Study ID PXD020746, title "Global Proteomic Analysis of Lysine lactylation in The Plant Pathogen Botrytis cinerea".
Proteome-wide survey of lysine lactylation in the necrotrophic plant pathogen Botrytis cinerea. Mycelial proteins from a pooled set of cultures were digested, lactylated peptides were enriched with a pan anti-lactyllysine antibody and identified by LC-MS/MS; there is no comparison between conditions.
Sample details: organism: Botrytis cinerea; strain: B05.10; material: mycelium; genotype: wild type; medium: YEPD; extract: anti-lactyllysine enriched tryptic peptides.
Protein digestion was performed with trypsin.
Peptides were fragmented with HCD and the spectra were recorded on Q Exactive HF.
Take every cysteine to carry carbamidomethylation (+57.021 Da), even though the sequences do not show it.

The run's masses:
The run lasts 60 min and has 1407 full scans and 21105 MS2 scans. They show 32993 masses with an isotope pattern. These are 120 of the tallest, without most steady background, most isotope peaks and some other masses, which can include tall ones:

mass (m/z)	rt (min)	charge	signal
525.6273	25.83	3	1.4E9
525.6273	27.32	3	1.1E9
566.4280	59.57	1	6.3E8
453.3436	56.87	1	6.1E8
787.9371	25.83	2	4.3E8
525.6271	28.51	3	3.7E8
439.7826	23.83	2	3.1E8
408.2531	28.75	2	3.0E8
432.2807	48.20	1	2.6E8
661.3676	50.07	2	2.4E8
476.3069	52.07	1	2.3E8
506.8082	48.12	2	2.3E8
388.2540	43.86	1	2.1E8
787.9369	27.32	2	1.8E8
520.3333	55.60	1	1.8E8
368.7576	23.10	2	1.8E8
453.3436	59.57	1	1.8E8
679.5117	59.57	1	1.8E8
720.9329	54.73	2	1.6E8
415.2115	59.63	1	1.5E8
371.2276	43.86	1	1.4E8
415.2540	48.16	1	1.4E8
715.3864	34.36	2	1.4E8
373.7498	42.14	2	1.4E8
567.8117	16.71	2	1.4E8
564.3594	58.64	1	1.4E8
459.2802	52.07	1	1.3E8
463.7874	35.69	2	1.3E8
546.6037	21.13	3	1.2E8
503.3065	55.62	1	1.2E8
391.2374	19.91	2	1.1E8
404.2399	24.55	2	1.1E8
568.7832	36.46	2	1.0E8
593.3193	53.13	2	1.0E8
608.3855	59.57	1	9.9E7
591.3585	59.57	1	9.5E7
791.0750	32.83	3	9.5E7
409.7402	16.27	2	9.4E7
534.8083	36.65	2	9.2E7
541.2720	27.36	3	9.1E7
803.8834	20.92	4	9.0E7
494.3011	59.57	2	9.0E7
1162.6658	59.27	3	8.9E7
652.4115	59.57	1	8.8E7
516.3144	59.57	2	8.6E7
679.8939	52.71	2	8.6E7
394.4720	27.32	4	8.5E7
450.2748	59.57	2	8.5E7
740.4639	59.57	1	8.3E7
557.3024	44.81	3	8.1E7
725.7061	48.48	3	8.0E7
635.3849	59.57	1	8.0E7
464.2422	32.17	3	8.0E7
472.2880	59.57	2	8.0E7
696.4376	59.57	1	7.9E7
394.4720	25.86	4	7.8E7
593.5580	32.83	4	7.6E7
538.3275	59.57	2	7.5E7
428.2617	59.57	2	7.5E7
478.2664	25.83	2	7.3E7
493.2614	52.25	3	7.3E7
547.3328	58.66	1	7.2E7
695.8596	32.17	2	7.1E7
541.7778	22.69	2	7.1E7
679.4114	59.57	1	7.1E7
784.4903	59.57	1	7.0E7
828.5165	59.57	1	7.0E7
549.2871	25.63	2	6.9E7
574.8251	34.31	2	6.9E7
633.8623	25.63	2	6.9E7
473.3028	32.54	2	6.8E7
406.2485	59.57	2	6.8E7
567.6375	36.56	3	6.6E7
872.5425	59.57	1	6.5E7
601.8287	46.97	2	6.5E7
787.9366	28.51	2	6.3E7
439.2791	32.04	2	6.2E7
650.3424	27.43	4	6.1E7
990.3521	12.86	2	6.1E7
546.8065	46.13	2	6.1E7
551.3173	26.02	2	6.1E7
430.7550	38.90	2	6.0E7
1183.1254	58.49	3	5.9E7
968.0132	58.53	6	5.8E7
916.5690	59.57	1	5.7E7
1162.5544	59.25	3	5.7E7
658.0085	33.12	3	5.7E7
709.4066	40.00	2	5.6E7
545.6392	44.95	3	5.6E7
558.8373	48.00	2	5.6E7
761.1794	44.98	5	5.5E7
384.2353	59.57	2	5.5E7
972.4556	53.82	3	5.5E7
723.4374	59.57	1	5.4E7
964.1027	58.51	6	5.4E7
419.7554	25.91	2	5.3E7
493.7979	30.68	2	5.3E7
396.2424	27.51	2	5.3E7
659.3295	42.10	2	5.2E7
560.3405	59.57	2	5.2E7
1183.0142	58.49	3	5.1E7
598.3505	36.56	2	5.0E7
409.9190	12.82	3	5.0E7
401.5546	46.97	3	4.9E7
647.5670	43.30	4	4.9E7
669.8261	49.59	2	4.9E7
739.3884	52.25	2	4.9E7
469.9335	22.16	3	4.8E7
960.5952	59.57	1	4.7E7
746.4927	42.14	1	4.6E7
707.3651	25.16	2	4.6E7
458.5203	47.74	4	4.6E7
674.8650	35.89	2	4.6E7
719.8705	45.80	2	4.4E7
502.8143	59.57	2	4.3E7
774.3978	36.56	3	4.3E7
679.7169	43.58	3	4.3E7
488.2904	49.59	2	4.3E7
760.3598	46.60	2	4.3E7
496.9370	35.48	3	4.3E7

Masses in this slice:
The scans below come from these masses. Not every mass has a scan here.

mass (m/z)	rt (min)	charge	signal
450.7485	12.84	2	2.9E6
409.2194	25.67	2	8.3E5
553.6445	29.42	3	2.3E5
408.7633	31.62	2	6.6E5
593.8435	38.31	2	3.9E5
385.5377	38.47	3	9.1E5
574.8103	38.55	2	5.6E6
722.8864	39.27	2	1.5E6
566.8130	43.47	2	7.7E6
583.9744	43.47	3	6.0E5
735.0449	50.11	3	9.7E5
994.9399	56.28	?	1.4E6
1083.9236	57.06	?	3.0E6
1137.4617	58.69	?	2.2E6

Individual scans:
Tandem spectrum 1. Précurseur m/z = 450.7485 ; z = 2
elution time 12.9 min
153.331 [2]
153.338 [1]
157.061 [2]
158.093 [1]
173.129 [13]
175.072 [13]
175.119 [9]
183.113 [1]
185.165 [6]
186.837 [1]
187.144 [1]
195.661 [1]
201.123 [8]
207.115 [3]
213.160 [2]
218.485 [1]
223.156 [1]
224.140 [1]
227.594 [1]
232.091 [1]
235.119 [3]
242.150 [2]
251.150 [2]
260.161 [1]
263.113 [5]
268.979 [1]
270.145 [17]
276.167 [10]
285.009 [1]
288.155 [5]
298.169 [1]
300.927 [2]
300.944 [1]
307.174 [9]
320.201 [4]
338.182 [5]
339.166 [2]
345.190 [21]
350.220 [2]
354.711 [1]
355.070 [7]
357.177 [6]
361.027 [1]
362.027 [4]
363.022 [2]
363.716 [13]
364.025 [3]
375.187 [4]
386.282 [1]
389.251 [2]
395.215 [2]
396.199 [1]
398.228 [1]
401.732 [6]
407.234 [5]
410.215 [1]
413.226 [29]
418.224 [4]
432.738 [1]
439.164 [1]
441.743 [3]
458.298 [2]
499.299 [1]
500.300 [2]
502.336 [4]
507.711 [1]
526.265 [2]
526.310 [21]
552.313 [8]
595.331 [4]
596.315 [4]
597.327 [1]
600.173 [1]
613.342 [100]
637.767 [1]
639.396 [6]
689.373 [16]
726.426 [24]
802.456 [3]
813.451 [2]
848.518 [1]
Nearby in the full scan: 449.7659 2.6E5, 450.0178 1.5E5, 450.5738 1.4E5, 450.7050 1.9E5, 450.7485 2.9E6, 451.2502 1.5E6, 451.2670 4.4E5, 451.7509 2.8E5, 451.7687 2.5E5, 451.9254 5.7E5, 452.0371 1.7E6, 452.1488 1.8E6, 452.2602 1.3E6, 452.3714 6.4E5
Rank 1: SSISLHTR
Chance of being right: 0.99
Alternative assignments: none
Peak identities:
y5 613.34
y3 413.23
y6 726.43
y4 526.31
b3-H2O 270.15
internal-SI-CO 173.13
y6²⁺ 363.72
b2 175.07
y2 276.17
y1 175.12
y5²⁺ 307.17
internal-SI 201.12
b4-H2O 357.18
y7²⁺ 407.23
b3 288.16
internal-SLH 338.18
y5-NH3 596.32
y5-H2O 595.33
b4 375.19
prec-H2O²⁺ 441.74
y3-H2O 395.22
b2-H2O 157.06
y7 813.45
internal-LH 251.15
internal-SI-H2O 183.11
y7-H2O²⁺ 398.23
y6-H2O²⁺ 354.71
internal-LH-CO 223.16
y3-NH3 396.20
y1-NH3 158.09
y5-H2O²⁺ 298.17
a3 260.16

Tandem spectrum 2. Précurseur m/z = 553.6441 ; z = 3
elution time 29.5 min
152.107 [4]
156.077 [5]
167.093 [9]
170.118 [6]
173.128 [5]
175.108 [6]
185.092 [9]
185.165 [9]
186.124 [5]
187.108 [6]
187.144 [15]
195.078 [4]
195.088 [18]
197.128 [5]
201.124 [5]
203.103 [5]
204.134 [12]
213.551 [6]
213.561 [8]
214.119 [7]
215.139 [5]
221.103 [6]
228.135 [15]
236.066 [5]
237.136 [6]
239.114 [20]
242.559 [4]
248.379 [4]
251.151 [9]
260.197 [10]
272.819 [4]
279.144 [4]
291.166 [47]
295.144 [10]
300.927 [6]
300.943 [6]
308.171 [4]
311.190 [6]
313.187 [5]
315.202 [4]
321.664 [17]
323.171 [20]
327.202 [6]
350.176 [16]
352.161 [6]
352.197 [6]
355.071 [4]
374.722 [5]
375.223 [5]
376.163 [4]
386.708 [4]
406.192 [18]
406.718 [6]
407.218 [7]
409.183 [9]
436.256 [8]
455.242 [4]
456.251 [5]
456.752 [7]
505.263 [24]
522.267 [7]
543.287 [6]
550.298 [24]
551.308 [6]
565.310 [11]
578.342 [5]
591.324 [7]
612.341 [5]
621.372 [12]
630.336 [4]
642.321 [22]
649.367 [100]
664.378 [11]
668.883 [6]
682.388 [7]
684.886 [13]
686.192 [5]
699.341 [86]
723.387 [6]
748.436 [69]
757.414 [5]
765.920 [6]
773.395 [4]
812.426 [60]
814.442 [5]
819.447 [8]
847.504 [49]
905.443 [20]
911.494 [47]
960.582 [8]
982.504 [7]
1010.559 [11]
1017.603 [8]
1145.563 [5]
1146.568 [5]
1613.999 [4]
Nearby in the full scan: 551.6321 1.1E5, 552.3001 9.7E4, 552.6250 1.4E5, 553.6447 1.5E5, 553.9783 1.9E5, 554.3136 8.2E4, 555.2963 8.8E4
Rank 1: KGHINVVVIGHVDSGK
Chance of being right: 0.90
Alternative assignments: none
Peak identities:
b6 649.37
y7 699.34
b7 748.44
y8 812.43
b8 847.50
y3 291.17
y9 911.49
y5 505.26
y6 642.32
y4 406.19
y4-NH3²⁺ 195.09
y6²⁺ 321.66
y7²⁺ 350.18
internal-IN 228.14
b13²⁺ 684.89
y2 204.13
y10 1010.56
internal-HI 251.15
internal-GHVD 409.18
b9 960.58
b10 1017.60
internal-NV 214.12
internal-INV 327.20
internal-HV 237.14
y15²⁺ 765.92
y2-NH3 187.11
internal-HVD 352.16
y8²⁺ 406.72
y13²⁺ 668.88
b7²⁺ 374.72
b2 186.12
y15-NH3²⁺ 757.41
internal-NVV 313.19
y12²⁺ 612.34
y9²⁺ 456.25
internal-GHI 308.17

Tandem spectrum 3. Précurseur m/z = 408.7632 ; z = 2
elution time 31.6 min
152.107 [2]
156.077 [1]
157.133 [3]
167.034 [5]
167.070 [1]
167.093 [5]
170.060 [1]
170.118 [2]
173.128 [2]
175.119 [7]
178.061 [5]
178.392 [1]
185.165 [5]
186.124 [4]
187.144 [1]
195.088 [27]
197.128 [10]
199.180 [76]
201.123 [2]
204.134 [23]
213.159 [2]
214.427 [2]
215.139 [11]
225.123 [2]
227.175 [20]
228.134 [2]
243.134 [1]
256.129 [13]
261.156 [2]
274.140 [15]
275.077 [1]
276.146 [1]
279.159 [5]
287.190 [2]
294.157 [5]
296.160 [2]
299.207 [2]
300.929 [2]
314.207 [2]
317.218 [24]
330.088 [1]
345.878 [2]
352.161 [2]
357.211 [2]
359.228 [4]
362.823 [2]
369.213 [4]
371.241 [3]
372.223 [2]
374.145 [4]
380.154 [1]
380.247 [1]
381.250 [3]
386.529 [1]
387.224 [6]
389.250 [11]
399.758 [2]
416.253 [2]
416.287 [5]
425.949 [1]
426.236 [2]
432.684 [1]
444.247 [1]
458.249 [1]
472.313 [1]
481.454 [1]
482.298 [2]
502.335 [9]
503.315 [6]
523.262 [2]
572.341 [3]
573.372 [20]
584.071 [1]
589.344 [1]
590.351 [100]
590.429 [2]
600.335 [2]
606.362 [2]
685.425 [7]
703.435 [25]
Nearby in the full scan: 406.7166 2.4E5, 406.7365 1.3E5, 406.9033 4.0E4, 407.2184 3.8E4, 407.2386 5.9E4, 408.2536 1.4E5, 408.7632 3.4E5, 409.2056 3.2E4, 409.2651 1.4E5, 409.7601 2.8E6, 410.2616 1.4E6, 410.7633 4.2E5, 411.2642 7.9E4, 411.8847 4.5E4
Rank 1: LLSSVIGK
Chance of being right: 0.99
Alternative assignments: none
Peak identities:
y6 590.35
a2 199.18
y7 703.44
y3 317.22
y2 204.13
b2 227.18
internal-SSV 274.14
internal-SSV-H2O 256.13
y7-H2O 685.43
y5 503.32
internal-LSSV 387.22
internal-VI-CO 185.17
y4 416.29
y2-H2O 186.12
y6-H2O 572.34
internal-SVIG 357.21
internal-LS 201.12
internal-VI 213.16
b5-H2O 482.30
b3 314.21
prec-H2O²⁺ 399.76
y3-H2O 299.21
internal-LS-CO 173.13

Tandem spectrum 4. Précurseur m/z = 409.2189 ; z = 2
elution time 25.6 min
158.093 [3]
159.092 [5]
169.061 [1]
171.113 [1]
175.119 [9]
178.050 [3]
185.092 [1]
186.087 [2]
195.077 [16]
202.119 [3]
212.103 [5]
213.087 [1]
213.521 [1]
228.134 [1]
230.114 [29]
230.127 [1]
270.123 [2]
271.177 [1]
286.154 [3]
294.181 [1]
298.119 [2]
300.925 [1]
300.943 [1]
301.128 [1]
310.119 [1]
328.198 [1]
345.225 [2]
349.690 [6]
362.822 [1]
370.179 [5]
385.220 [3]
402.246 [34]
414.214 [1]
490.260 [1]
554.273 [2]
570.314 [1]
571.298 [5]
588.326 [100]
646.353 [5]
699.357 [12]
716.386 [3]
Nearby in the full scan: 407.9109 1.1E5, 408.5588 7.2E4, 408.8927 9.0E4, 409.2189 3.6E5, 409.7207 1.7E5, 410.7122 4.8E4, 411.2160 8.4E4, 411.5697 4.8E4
Rank 1: TQWGGLR
Chance of being right: 0.95
Alternative assignments: none
Peak identities:
y5 588.33
y4 402.25
b2 230.11
y6-NH3 699.36
y1 175.12
y5-NH3 571.30
b2-H2O 212.10
W immonium 159.09
y6 716.39
y4-NH3 385.22
a2 202.12
y1-NH3 158.09
y5-NH3²⁺ 286.15
y3 345.23
internal-GL 171.11
internal-WGG 301.13
y3-NH3 328.20
b2-NH3 213.09
y2-NH3 271.18
internal-WGGL 414.21
internal-GGL 228.13

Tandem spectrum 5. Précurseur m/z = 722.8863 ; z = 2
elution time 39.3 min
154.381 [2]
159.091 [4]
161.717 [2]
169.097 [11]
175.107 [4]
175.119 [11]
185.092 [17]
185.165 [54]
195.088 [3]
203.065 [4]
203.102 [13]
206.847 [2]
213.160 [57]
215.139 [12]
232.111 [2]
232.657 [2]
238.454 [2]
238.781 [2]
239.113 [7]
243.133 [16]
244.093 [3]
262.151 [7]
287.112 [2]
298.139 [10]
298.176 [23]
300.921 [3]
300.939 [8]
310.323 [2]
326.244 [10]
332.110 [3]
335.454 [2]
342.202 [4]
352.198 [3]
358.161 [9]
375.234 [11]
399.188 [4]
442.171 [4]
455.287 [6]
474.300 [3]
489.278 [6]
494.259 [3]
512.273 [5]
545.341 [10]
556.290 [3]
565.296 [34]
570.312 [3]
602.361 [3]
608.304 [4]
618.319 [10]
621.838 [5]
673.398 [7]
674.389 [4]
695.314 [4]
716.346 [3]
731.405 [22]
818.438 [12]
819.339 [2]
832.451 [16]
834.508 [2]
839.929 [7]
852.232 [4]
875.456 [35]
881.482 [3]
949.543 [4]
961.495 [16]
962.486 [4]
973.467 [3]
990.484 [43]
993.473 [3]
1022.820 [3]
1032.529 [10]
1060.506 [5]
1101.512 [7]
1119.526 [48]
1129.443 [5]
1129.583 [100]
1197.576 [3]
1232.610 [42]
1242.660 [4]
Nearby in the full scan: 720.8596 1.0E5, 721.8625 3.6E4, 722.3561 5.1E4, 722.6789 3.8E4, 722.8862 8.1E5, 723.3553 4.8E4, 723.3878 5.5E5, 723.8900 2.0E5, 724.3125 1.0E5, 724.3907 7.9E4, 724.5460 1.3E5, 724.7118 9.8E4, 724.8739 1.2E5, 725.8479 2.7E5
Rank 1: TTIPAETIESINR
Chance of being right: 0.99
Alternative assignments: none
Peak identities:
y10 1129.58
y10²⁺ 565.30
b3-H2O 298.18
y6 731.41
b2-H2O 185.09
y7 832.45
y8 961.50
b2 203.10
y1 175.12
y5 618.32
y9 1032.53
internal-PAE 298.14
y4 489.28
internal-PAETI 512.27
y11²⁺ 621.84
y11 1242.66
a2 175.11
internal-PAET 399.19
y10-H2O²⁺ 556.29

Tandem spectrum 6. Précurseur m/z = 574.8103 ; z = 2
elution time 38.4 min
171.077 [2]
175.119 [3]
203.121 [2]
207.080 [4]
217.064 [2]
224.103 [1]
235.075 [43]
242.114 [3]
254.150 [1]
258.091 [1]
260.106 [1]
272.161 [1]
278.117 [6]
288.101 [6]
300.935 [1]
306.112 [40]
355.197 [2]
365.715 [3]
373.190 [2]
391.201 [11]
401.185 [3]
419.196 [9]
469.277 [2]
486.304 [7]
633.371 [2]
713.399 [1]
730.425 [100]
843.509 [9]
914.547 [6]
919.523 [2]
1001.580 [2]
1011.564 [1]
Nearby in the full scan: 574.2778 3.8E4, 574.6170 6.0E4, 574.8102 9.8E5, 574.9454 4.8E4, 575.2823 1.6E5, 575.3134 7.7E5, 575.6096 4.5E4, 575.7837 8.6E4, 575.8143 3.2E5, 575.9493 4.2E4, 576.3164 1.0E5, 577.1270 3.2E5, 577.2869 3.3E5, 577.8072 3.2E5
Rank 1: M[Oxidation]SAIPFPK[hydroxyisobutyryl]R
Chance of being right: 0.90
Alternative assignments: none
Peak identities:
y5 730.43
b2 235.08
b3 306.11
a4 391.20
y6 843.51
b4 419.20
y3 486.30
a3 278.12
b3-H2O 288.10
y7 914.55
a2 207.08
y1 175.12
y5²⁺ 365.72
b3-CH4SO 242.11
b4-H2O 401.19
y8 1001.58
y3-NH3 469.28
y4 633.37
b2-H2O 217.06
b4-CH4SO 355.20
b2-CH4SO 171.08
internal-SAI 272.16
y5-NH3 713.40
internal-SAI-H2O 254.15

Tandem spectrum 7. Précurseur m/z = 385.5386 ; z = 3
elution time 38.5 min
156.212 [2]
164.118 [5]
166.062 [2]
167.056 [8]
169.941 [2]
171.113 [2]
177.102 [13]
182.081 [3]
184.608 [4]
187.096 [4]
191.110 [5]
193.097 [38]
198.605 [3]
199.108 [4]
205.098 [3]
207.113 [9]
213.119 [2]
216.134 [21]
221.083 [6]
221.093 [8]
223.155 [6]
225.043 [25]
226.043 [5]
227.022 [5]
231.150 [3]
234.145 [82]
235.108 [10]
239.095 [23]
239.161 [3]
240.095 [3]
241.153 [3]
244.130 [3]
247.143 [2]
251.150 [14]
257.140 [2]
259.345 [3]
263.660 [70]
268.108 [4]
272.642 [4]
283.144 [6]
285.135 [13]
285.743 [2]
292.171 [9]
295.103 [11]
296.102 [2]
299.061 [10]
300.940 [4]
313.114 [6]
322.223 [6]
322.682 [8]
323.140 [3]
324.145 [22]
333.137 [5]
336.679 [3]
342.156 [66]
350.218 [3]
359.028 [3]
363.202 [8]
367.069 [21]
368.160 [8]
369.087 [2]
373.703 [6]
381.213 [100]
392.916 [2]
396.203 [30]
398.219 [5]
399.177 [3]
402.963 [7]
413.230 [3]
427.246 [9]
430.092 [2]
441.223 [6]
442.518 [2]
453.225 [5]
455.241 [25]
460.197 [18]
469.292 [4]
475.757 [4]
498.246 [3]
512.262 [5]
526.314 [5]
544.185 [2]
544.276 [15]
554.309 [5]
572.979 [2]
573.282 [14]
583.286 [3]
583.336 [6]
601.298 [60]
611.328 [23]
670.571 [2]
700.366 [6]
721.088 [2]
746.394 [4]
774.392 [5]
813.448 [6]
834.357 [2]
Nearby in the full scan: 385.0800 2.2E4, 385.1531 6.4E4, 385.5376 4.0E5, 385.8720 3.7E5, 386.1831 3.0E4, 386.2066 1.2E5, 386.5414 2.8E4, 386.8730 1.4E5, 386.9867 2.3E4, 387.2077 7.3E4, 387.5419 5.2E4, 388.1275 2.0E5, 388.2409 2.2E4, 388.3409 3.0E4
Rank 1: GFHIVGYFSK
Chance of being right: 0.50
Alternative assignments: GFHLVGYFSK (0.50)
Peak identities for the leading candidate:
y3 381.21
y2 234.15
b3 342.16
y5 601.30
internal-GY-CO 193.10
b4 455.24
b6 611.33
b3-H2O 324.15
y2-H2O 216.13
y4 544.28
internal-HI 251.15
a2 177.10
internal-FH 285.14
internal-FS 235.11
internal-FS-CO 207.11
a4 427.25
internal-GY 221.09
y3-H2O 363.20
internal-GYF 368.16
y6 700.37
a6 583.34
y7 813.45
internal-HI-CO 223.16
internal-FHI 398.22
b7 774.39
b5 554.31
a5 526.31
y3²⁺ 191.11
a7 746.39
y4²⁺ 272.64
y8²⁺ 475.76
y5-H2O 583.29
b2 205.10
internal-HIV 350.22
internal-FH-CO 257.14

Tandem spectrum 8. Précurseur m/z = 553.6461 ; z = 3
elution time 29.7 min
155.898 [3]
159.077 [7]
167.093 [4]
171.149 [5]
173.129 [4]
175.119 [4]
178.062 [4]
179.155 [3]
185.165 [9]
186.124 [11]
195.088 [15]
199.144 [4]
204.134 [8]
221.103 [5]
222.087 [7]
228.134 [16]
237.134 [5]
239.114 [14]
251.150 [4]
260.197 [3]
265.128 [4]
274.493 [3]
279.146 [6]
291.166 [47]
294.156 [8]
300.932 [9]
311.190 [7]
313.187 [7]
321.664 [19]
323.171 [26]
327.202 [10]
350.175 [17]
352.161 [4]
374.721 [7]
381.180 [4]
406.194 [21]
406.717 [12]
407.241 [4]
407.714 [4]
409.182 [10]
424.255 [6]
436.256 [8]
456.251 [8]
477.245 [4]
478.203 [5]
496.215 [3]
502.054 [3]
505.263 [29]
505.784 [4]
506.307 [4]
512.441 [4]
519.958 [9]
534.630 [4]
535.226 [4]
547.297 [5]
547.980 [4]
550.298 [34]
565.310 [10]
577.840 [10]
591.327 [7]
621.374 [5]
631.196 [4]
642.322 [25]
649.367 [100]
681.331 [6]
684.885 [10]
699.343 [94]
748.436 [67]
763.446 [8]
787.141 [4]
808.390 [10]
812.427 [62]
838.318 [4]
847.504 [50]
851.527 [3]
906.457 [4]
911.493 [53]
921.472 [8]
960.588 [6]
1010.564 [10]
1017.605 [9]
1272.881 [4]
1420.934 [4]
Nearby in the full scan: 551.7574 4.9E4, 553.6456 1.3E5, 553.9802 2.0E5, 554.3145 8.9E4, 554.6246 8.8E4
Same precursor as scan 2 and at about the same time. Shared peaks include scan 2's y6²⁺, y7, y7²⁺, y8, y8²⁺, y9, y9²⁺ and y10.
Rank 1: KGHINVVVIGHVDSGK
Chance of being right: 0.90
Alternative assignments: none
Peak identities:
b6 649.37
y7 699.34
b7 748.44
y8 812.43
y9 911.49
b8 847.50
y3 291.17
y5 505.26
y6 642.32
y4 406.19
y6²⁺ 321.66
y7²⁺ 350.18
internal-IN 228.13
y4-NH3²⁺ 195.09
y8²⁺ 406.72
b2 186.12
b11²⁺ 577.84
b13²⁺ 684.89
internal-INV 327.20
internal-GHVD 409.18
y10 1010.56
b10 1017.61
internal-GHV 294.16
y9²⁺ 456.25
y2 204.13
internal-NVV 313.19
b7²⁺ 374.72
y7-H2O 681.33
b9 960.59
b8²⁺ 424.26
internal-VV-CO 171.15
internal-HV 237.13
internal-VV 199.14
internal-HI 251.15
y10²⁺ 505.78
internal-VIGH 407.24
internal-HVD 352.16
prec-NH3³⁺ 547.98

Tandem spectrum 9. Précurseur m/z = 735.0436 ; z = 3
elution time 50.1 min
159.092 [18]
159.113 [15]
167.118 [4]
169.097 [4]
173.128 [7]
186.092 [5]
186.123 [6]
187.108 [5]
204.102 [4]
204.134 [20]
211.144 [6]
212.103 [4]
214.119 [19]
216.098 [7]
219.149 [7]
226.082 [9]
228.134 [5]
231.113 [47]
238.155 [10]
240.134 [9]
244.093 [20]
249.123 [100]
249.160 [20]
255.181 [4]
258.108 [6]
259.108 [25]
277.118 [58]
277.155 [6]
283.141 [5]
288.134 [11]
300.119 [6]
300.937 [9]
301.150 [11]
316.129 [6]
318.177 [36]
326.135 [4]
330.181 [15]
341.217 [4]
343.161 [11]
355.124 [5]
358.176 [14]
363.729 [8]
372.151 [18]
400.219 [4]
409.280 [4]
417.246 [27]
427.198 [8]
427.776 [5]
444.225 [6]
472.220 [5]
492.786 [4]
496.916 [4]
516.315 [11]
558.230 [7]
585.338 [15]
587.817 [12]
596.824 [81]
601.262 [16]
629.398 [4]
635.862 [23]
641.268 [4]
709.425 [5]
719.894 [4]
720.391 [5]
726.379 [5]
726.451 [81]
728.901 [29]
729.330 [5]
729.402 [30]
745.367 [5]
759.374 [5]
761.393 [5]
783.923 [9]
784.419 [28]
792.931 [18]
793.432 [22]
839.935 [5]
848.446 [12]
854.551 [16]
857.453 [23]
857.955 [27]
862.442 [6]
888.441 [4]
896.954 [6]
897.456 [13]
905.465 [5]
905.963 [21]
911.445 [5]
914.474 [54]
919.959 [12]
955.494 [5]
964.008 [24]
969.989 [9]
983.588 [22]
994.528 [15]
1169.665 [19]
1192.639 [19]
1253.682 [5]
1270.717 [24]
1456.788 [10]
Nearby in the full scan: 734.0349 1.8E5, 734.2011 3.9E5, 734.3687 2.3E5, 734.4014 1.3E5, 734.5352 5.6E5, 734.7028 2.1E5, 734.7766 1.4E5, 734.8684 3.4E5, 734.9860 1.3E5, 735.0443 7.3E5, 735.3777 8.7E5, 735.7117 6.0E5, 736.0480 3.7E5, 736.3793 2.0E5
Rank 1: EFVNEQWTWEKPLVVNGK
Chance of being right: 0.99
Alternative assignments: none
Peak identities:
a2 249.12
y7 726.45
b2 277.12
y15²⁺ 914.47
y3 318.18
y12²⁺+i 729.40
y12²⁺ 728.90
y13-NH3²⁺ 784.42
y14²⁺+i 857.96
y4 417.25
b2-H2O 259.11
y16²⁺ 964.01
y11 1270.72
y11²⁺ 635.86
y14²⁺ 857.45
y13²⁺+i 793.43
y9 983.59
y15-NH3²⁺ 905.96
y2 204.13
internal-NE 244.09
y10 1169.67
internal-VN 214.12
y13²⁺ 792.93
internal-NEQ 372.15
W immonium 159.09
b5-H2O 601.26
y8 854.55
y10²⁺ 585.34
b3-H2O 358.18
y14-H2O²⁺ 848.45
internal-VNE 343.16
y3-NH3 301.15
y5 516.32
internal-WT 288.13
y12 1456.79
y13-H2O²⁺ 783.92
internal-NE-H2O 226.08
y7²⁺ 363.73
internal-NEQW 558.23
internal-NE-CO 216.10
internal-WE 316.13
internal-WEK 444.23
internal-EQ 258.11
y2-H2O 186.12
internal-PL 211.14
y12-NH3²⁺ 720.39
y2-NH3 187.11
y16-NH3²⁺ 955.49
b4-H2O 472.22
y8²⁺ 427.78
y11-NH3 1253.68
y15-H2O²⁺ 905.47
y7-NH3 709.43
y4-NH3 400.22
y6 629.40
internal-PLVV 409.28
y12-H2O²⁺ 719.89

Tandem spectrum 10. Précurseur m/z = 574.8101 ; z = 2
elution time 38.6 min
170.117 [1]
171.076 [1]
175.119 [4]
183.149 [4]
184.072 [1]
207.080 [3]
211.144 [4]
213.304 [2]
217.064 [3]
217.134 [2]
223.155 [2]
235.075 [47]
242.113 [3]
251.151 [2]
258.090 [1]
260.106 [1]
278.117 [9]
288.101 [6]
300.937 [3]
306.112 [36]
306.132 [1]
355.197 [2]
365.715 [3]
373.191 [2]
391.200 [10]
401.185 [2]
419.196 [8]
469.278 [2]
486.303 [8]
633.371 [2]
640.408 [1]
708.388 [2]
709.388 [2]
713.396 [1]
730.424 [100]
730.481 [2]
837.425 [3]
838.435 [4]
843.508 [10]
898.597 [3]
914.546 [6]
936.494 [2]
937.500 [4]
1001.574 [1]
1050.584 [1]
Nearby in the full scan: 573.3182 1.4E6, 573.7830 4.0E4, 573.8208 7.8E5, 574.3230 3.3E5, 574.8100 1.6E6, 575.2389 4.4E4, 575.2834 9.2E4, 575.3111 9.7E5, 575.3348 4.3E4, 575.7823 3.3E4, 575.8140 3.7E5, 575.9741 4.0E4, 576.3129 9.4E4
The same precursor as scan 6 and at about the same time. Shared peaks include scan 6's y1, y3, y4, y5, y5²⁺, y6, y7 and y8.
Rank 1: M[Oxidation]SAIPFPK[hydroxyisobutyryl]R
Chance of being right: 0.90
Alternative assignments: none
Peak identities:
y5 730.42
b2 235.08
b3 306.11
a4 391.20
y6 843.51
a3 278.12
b4 419.20
y3 486.30
b3-H2O 288.10
y7 914.55
internal-IP 211.14
internal-IP-CO 183.15
y1 175.12
b2-H2O 217.06
b3-CH4SO 242.11
a2 207.08
y5²⁺ 365.72
y4 633.37
b4-H2O 401.19
b4-CH4SO 355.20
y3-NH3 469.28
y8 1001.57
b2-CH4SO 171.08
y5-NH3 713.40

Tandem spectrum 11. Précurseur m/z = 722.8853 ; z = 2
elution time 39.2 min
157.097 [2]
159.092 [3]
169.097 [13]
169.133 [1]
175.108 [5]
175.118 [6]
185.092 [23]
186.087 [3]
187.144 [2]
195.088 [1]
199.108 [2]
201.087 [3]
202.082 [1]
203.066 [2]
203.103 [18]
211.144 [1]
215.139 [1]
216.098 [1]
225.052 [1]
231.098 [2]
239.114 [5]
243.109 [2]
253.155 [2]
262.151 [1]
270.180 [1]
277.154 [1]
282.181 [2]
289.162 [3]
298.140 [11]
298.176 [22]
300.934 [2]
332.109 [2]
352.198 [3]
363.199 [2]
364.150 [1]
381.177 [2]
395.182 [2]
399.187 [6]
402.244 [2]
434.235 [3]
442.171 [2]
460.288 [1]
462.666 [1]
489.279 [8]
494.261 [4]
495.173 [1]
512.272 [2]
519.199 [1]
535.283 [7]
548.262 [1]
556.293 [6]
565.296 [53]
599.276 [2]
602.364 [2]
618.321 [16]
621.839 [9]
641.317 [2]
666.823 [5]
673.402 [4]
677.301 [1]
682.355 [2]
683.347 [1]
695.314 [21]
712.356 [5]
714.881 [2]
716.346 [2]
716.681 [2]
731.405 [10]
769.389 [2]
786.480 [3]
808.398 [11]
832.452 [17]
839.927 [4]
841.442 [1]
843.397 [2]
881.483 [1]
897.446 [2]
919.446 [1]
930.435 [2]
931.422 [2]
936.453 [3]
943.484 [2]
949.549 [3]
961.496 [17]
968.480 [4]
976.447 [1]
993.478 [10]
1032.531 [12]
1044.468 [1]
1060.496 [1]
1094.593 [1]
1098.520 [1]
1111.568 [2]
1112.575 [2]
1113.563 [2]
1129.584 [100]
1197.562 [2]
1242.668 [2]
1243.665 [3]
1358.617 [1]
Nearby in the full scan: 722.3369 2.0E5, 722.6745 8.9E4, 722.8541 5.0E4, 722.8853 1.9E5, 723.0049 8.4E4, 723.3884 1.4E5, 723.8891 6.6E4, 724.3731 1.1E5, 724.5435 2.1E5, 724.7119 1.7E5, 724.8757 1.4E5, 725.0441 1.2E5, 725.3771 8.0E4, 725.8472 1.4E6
Same precursor as scan 5 and at about the same time. Recurring here: scan 5's y6, y7, y8, y9, y10, y10²⁺, y11 and y11²⁺.
Rank 1: TTIPAETIESINR
Chance of being right: 0.99
Alternative assignments: none
Peak identities:
y10 1129.58
y10²⁺ 565.30
b2-H2O 185.09
b3-H2O 298.18
b2 203.10
y8 961.50
y7 832.45
y5 618.32
internal-PA 169.10
y9 1032.53
internal-PAE 298.14
y6 731.41
y11²⁺ 621.84
y4 489.28
internal-PAET 399.19
y10-H2O²⁺ 556.29
y1 175.12
a2 175.11
y2 289.16
internal-AE 201.09
y11+i 1243.67
internal-PAETI 512.27
y8-H2O 943.48
internal-IPA 282.18
y11 1242.67
y10-H2O+i 1112.58
y10-H2O 1111.57
internal-PAETIE 641.32
internal-ET 231.10
internal-TI-CO 187.14
y3 402.24
internal-IP 211.14
internal-TI 215.14
Another precursor seems to contribute: WAHFGIMSNQGQICTATSR, 3+, precursor 722.34. Ions: y2 262.15, y3 363.20, b3 395.18, y4 434.24, y5 535.28, b5 599.28, y6 695.31, b6 712.36, y7 808.40, b7 843.40, b8 930.44, y8 936.45, y9 993.48, b9 1044.47

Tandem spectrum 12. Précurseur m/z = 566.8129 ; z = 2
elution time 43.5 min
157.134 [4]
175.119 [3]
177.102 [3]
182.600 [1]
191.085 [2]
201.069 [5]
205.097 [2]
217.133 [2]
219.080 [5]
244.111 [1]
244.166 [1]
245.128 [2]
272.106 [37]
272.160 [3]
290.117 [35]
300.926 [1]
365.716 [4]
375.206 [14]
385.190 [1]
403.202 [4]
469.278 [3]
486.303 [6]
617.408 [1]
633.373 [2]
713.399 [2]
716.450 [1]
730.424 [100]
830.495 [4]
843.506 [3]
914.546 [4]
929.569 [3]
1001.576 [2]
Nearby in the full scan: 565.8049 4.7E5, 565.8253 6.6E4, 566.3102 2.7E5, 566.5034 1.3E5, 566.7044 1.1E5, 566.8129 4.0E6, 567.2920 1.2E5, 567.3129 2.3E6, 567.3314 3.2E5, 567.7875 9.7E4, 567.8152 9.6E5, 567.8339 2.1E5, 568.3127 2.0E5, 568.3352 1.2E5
Relative to scan 10, this peptide measures about 15.99 Da lighter. Recurring here: that scan's y1, y3, y4, y5, y5²⁺, y6, y7 and y8. Moved by the same mass: that scan's b2 to 219.08, b3 to 290.12, b4 to 403.20.
Rank 1: MSAIPFPK[hydroxyisobutyryl]R
Chance of being right: 0.90
Alternative assignments: none
Peak identities:
y5 730.42
b3-H2O 272.11
b3 290.12
a4 375.21
y3 486.30
b2-H2O 201.07
b2 219.08
y5²⁺ 365.72
y7 914.55
b4 403.20
y3-NH3 469.28
y1 175.12
y6 843.51
internal-SAI 272.16
y4 633.37
a2 191.09
internal-PF-CO 217.13
y8 1001.58
internal-PF 245.13
y5-NH3 713.40
b4-H2O 385.19

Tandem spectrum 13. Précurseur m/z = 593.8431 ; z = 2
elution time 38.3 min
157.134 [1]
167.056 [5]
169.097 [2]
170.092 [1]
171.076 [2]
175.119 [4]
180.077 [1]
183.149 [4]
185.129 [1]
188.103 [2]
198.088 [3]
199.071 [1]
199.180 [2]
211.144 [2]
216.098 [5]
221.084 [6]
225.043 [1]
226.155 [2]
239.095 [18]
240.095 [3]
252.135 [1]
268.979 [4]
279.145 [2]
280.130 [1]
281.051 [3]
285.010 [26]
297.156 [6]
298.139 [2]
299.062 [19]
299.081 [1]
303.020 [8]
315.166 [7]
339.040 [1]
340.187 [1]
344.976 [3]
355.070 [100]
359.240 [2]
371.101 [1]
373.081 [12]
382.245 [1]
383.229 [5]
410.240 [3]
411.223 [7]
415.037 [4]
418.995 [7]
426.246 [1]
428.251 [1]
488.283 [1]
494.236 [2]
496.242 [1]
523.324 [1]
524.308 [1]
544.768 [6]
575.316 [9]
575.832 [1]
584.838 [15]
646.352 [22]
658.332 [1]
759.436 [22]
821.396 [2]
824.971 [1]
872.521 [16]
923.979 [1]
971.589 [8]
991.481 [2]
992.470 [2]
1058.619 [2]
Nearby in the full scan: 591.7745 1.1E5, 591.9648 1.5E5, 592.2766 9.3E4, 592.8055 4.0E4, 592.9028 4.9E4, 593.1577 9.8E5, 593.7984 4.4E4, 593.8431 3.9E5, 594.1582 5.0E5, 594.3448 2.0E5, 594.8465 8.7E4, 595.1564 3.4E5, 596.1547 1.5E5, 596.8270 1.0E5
Rank 1: QSVILASEALR
Chance of being right: 0.99
Alternative assignments: none
Peak identities:
y7 759.44
y6 646.35
y8 872.52
prec-H2O²⁺ 584.84
y5 575.32
y9 971.59
b3 315.17
b4-NH3 411.22
b3-H2O 297.16
b2 216.10
y1 175.12
b2-H2O 198.09
b4-H2O 410.24
y3 359.24
a2 188.10
y10 1058.62
b3-NH3 298.14
b5-NH3 524.31
b5-H2O 523.32
y4 488.28
b4 428.25
b2-NH3 199.07

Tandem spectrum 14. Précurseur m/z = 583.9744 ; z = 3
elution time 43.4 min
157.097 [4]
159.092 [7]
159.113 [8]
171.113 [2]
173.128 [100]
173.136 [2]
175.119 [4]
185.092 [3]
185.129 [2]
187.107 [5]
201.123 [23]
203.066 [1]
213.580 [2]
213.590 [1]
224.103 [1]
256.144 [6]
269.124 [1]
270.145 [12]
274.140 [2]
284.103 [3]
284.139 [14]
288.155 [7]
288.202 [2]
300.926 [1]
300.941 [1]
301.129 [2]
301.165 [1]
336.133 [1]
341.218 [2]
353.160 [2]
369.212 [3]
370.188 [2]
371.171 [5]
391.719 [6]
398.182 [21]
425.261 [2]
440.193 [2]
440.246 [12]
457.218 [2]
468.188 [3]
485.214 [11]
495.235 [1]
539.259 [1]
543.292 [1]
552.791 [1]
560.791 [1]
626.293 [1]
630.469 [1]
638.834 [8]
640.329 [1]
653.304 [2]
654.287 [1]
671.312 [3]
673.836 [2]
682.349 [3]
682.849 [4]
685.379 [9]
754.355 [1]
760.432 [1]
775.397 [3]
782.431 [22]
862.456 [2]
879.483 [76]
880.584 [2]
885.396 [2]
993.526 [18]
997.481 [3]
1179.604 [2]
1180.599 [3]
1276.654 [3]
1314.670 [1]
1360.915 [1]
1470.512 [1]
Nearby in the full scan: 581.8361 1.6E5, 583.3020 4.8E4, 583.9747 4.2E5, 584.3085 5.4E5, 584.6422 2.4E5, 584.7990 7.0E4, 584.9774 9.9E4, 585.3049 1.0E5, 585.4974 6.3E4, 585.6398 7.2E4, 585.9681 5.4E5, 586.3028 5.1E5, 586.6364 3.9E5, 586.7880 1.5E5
Rank 1: SISVSPWNPPPYHLR
Chance of being right: 0.99
Alternative assignments: none
Peak identities:
a2 173.13
y7 879.48
b2 201.12
y6 782.43
internal-PWN 398.18
y8 993.53
internal-PW 284.14
y7²⁺ 440.25
b3-H2O 270.15
internal-SPWN 485.21
y5 685.38
y10²⁺ 638.83
internal-SV-CO 159.11
b3 288.16
W immonium 159.09
internal-PW-CO 256.14
y6²⁺ 391.72
internal-SPW 371.17
internal-SV 187.11
y11²⁺+i 682.85
internal-SP-CO 157.10
y1 175.12
y13²⁺ 775.40
b4-H2O 369.21
y9+i 1180.60
y11²⁺ 682.35
y10 1276.65
internal-SP 185.09
internal-SVS 274.14
internal-WN 301.13
y2 288.20
y3 425.26
y11-NH3²⁺ 673.84
y9 1179.60
y7-NH3 862.46
internal-SPW-H2O 353.16
internal-PWNP 495.24

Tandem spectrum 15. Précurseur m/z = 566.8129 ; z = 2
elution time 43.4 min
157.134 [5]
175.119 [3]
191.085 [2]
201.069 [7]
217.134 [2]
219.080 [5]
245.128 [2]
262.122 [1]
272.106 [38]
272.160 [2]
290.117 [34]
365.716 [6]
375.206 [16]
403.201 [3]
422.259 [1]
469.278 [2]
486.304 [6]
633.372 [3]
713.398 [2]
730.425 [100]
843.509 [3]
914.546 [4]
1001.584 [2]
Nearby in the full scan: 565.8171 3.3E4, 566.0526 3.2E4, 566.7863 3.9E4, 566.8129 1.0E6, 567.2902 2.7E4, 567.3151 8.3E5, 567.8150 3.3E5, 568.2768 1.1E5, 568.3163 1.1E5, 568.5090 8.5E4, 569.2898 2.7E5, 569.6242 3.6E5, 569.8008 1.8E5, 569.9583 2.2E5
Same precursor as scan 12 and at about the same time. Shared peaks include scan 12's y1, y3, y4, y5, y5²⁺, y6, y7 and y8.
Rank 1: MSAIPFPK[hydroxyisobutyryl]R
Chance of being right: 0.90
Alternative assignments: none
Peak identities:
y5 730.43
b3-H2O 272.11
b3 290.12
a4 375.21
b2-H2O 201.07
y5²⁺ 365.72
y3 486.30
b2 219.08
y7 914.55
b4 403.20
y1 175.12
y4 633.37
y6 843.51
internal-SAI 272.16
y8 1001.58
y3-NH3 469.28
a2 191.09
internal-PF-CO 217.13
internal-PF 245.13
y5-NH3 713.40
a3 262.12
y6²⁺ 422.26

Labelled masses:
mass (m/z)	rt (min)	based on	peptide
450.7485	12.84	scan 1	SSISLHTR
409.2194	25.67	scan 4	TQWGGLR
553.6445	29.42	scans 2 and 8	KGHINVVVIGHVDSGK
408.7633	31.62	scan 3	LLSSVIGK
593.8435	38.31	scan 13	QSVILASEALR
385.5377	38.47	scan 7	GFHIVGYFSK (I or L uncertain)
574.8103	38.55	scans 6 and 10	M[Oxidation]SAIPFPK[hydroxyisobutyryl]R
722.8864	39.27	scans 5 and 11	TTIPAETIESINR
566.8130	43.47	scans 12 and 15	MSAIPFPK[hydroxyisobutyryl]R
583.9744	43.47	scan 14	SISVSPWNPPPYHLR
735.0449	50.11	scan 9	EFVNEQWTWEKPLVVNGK
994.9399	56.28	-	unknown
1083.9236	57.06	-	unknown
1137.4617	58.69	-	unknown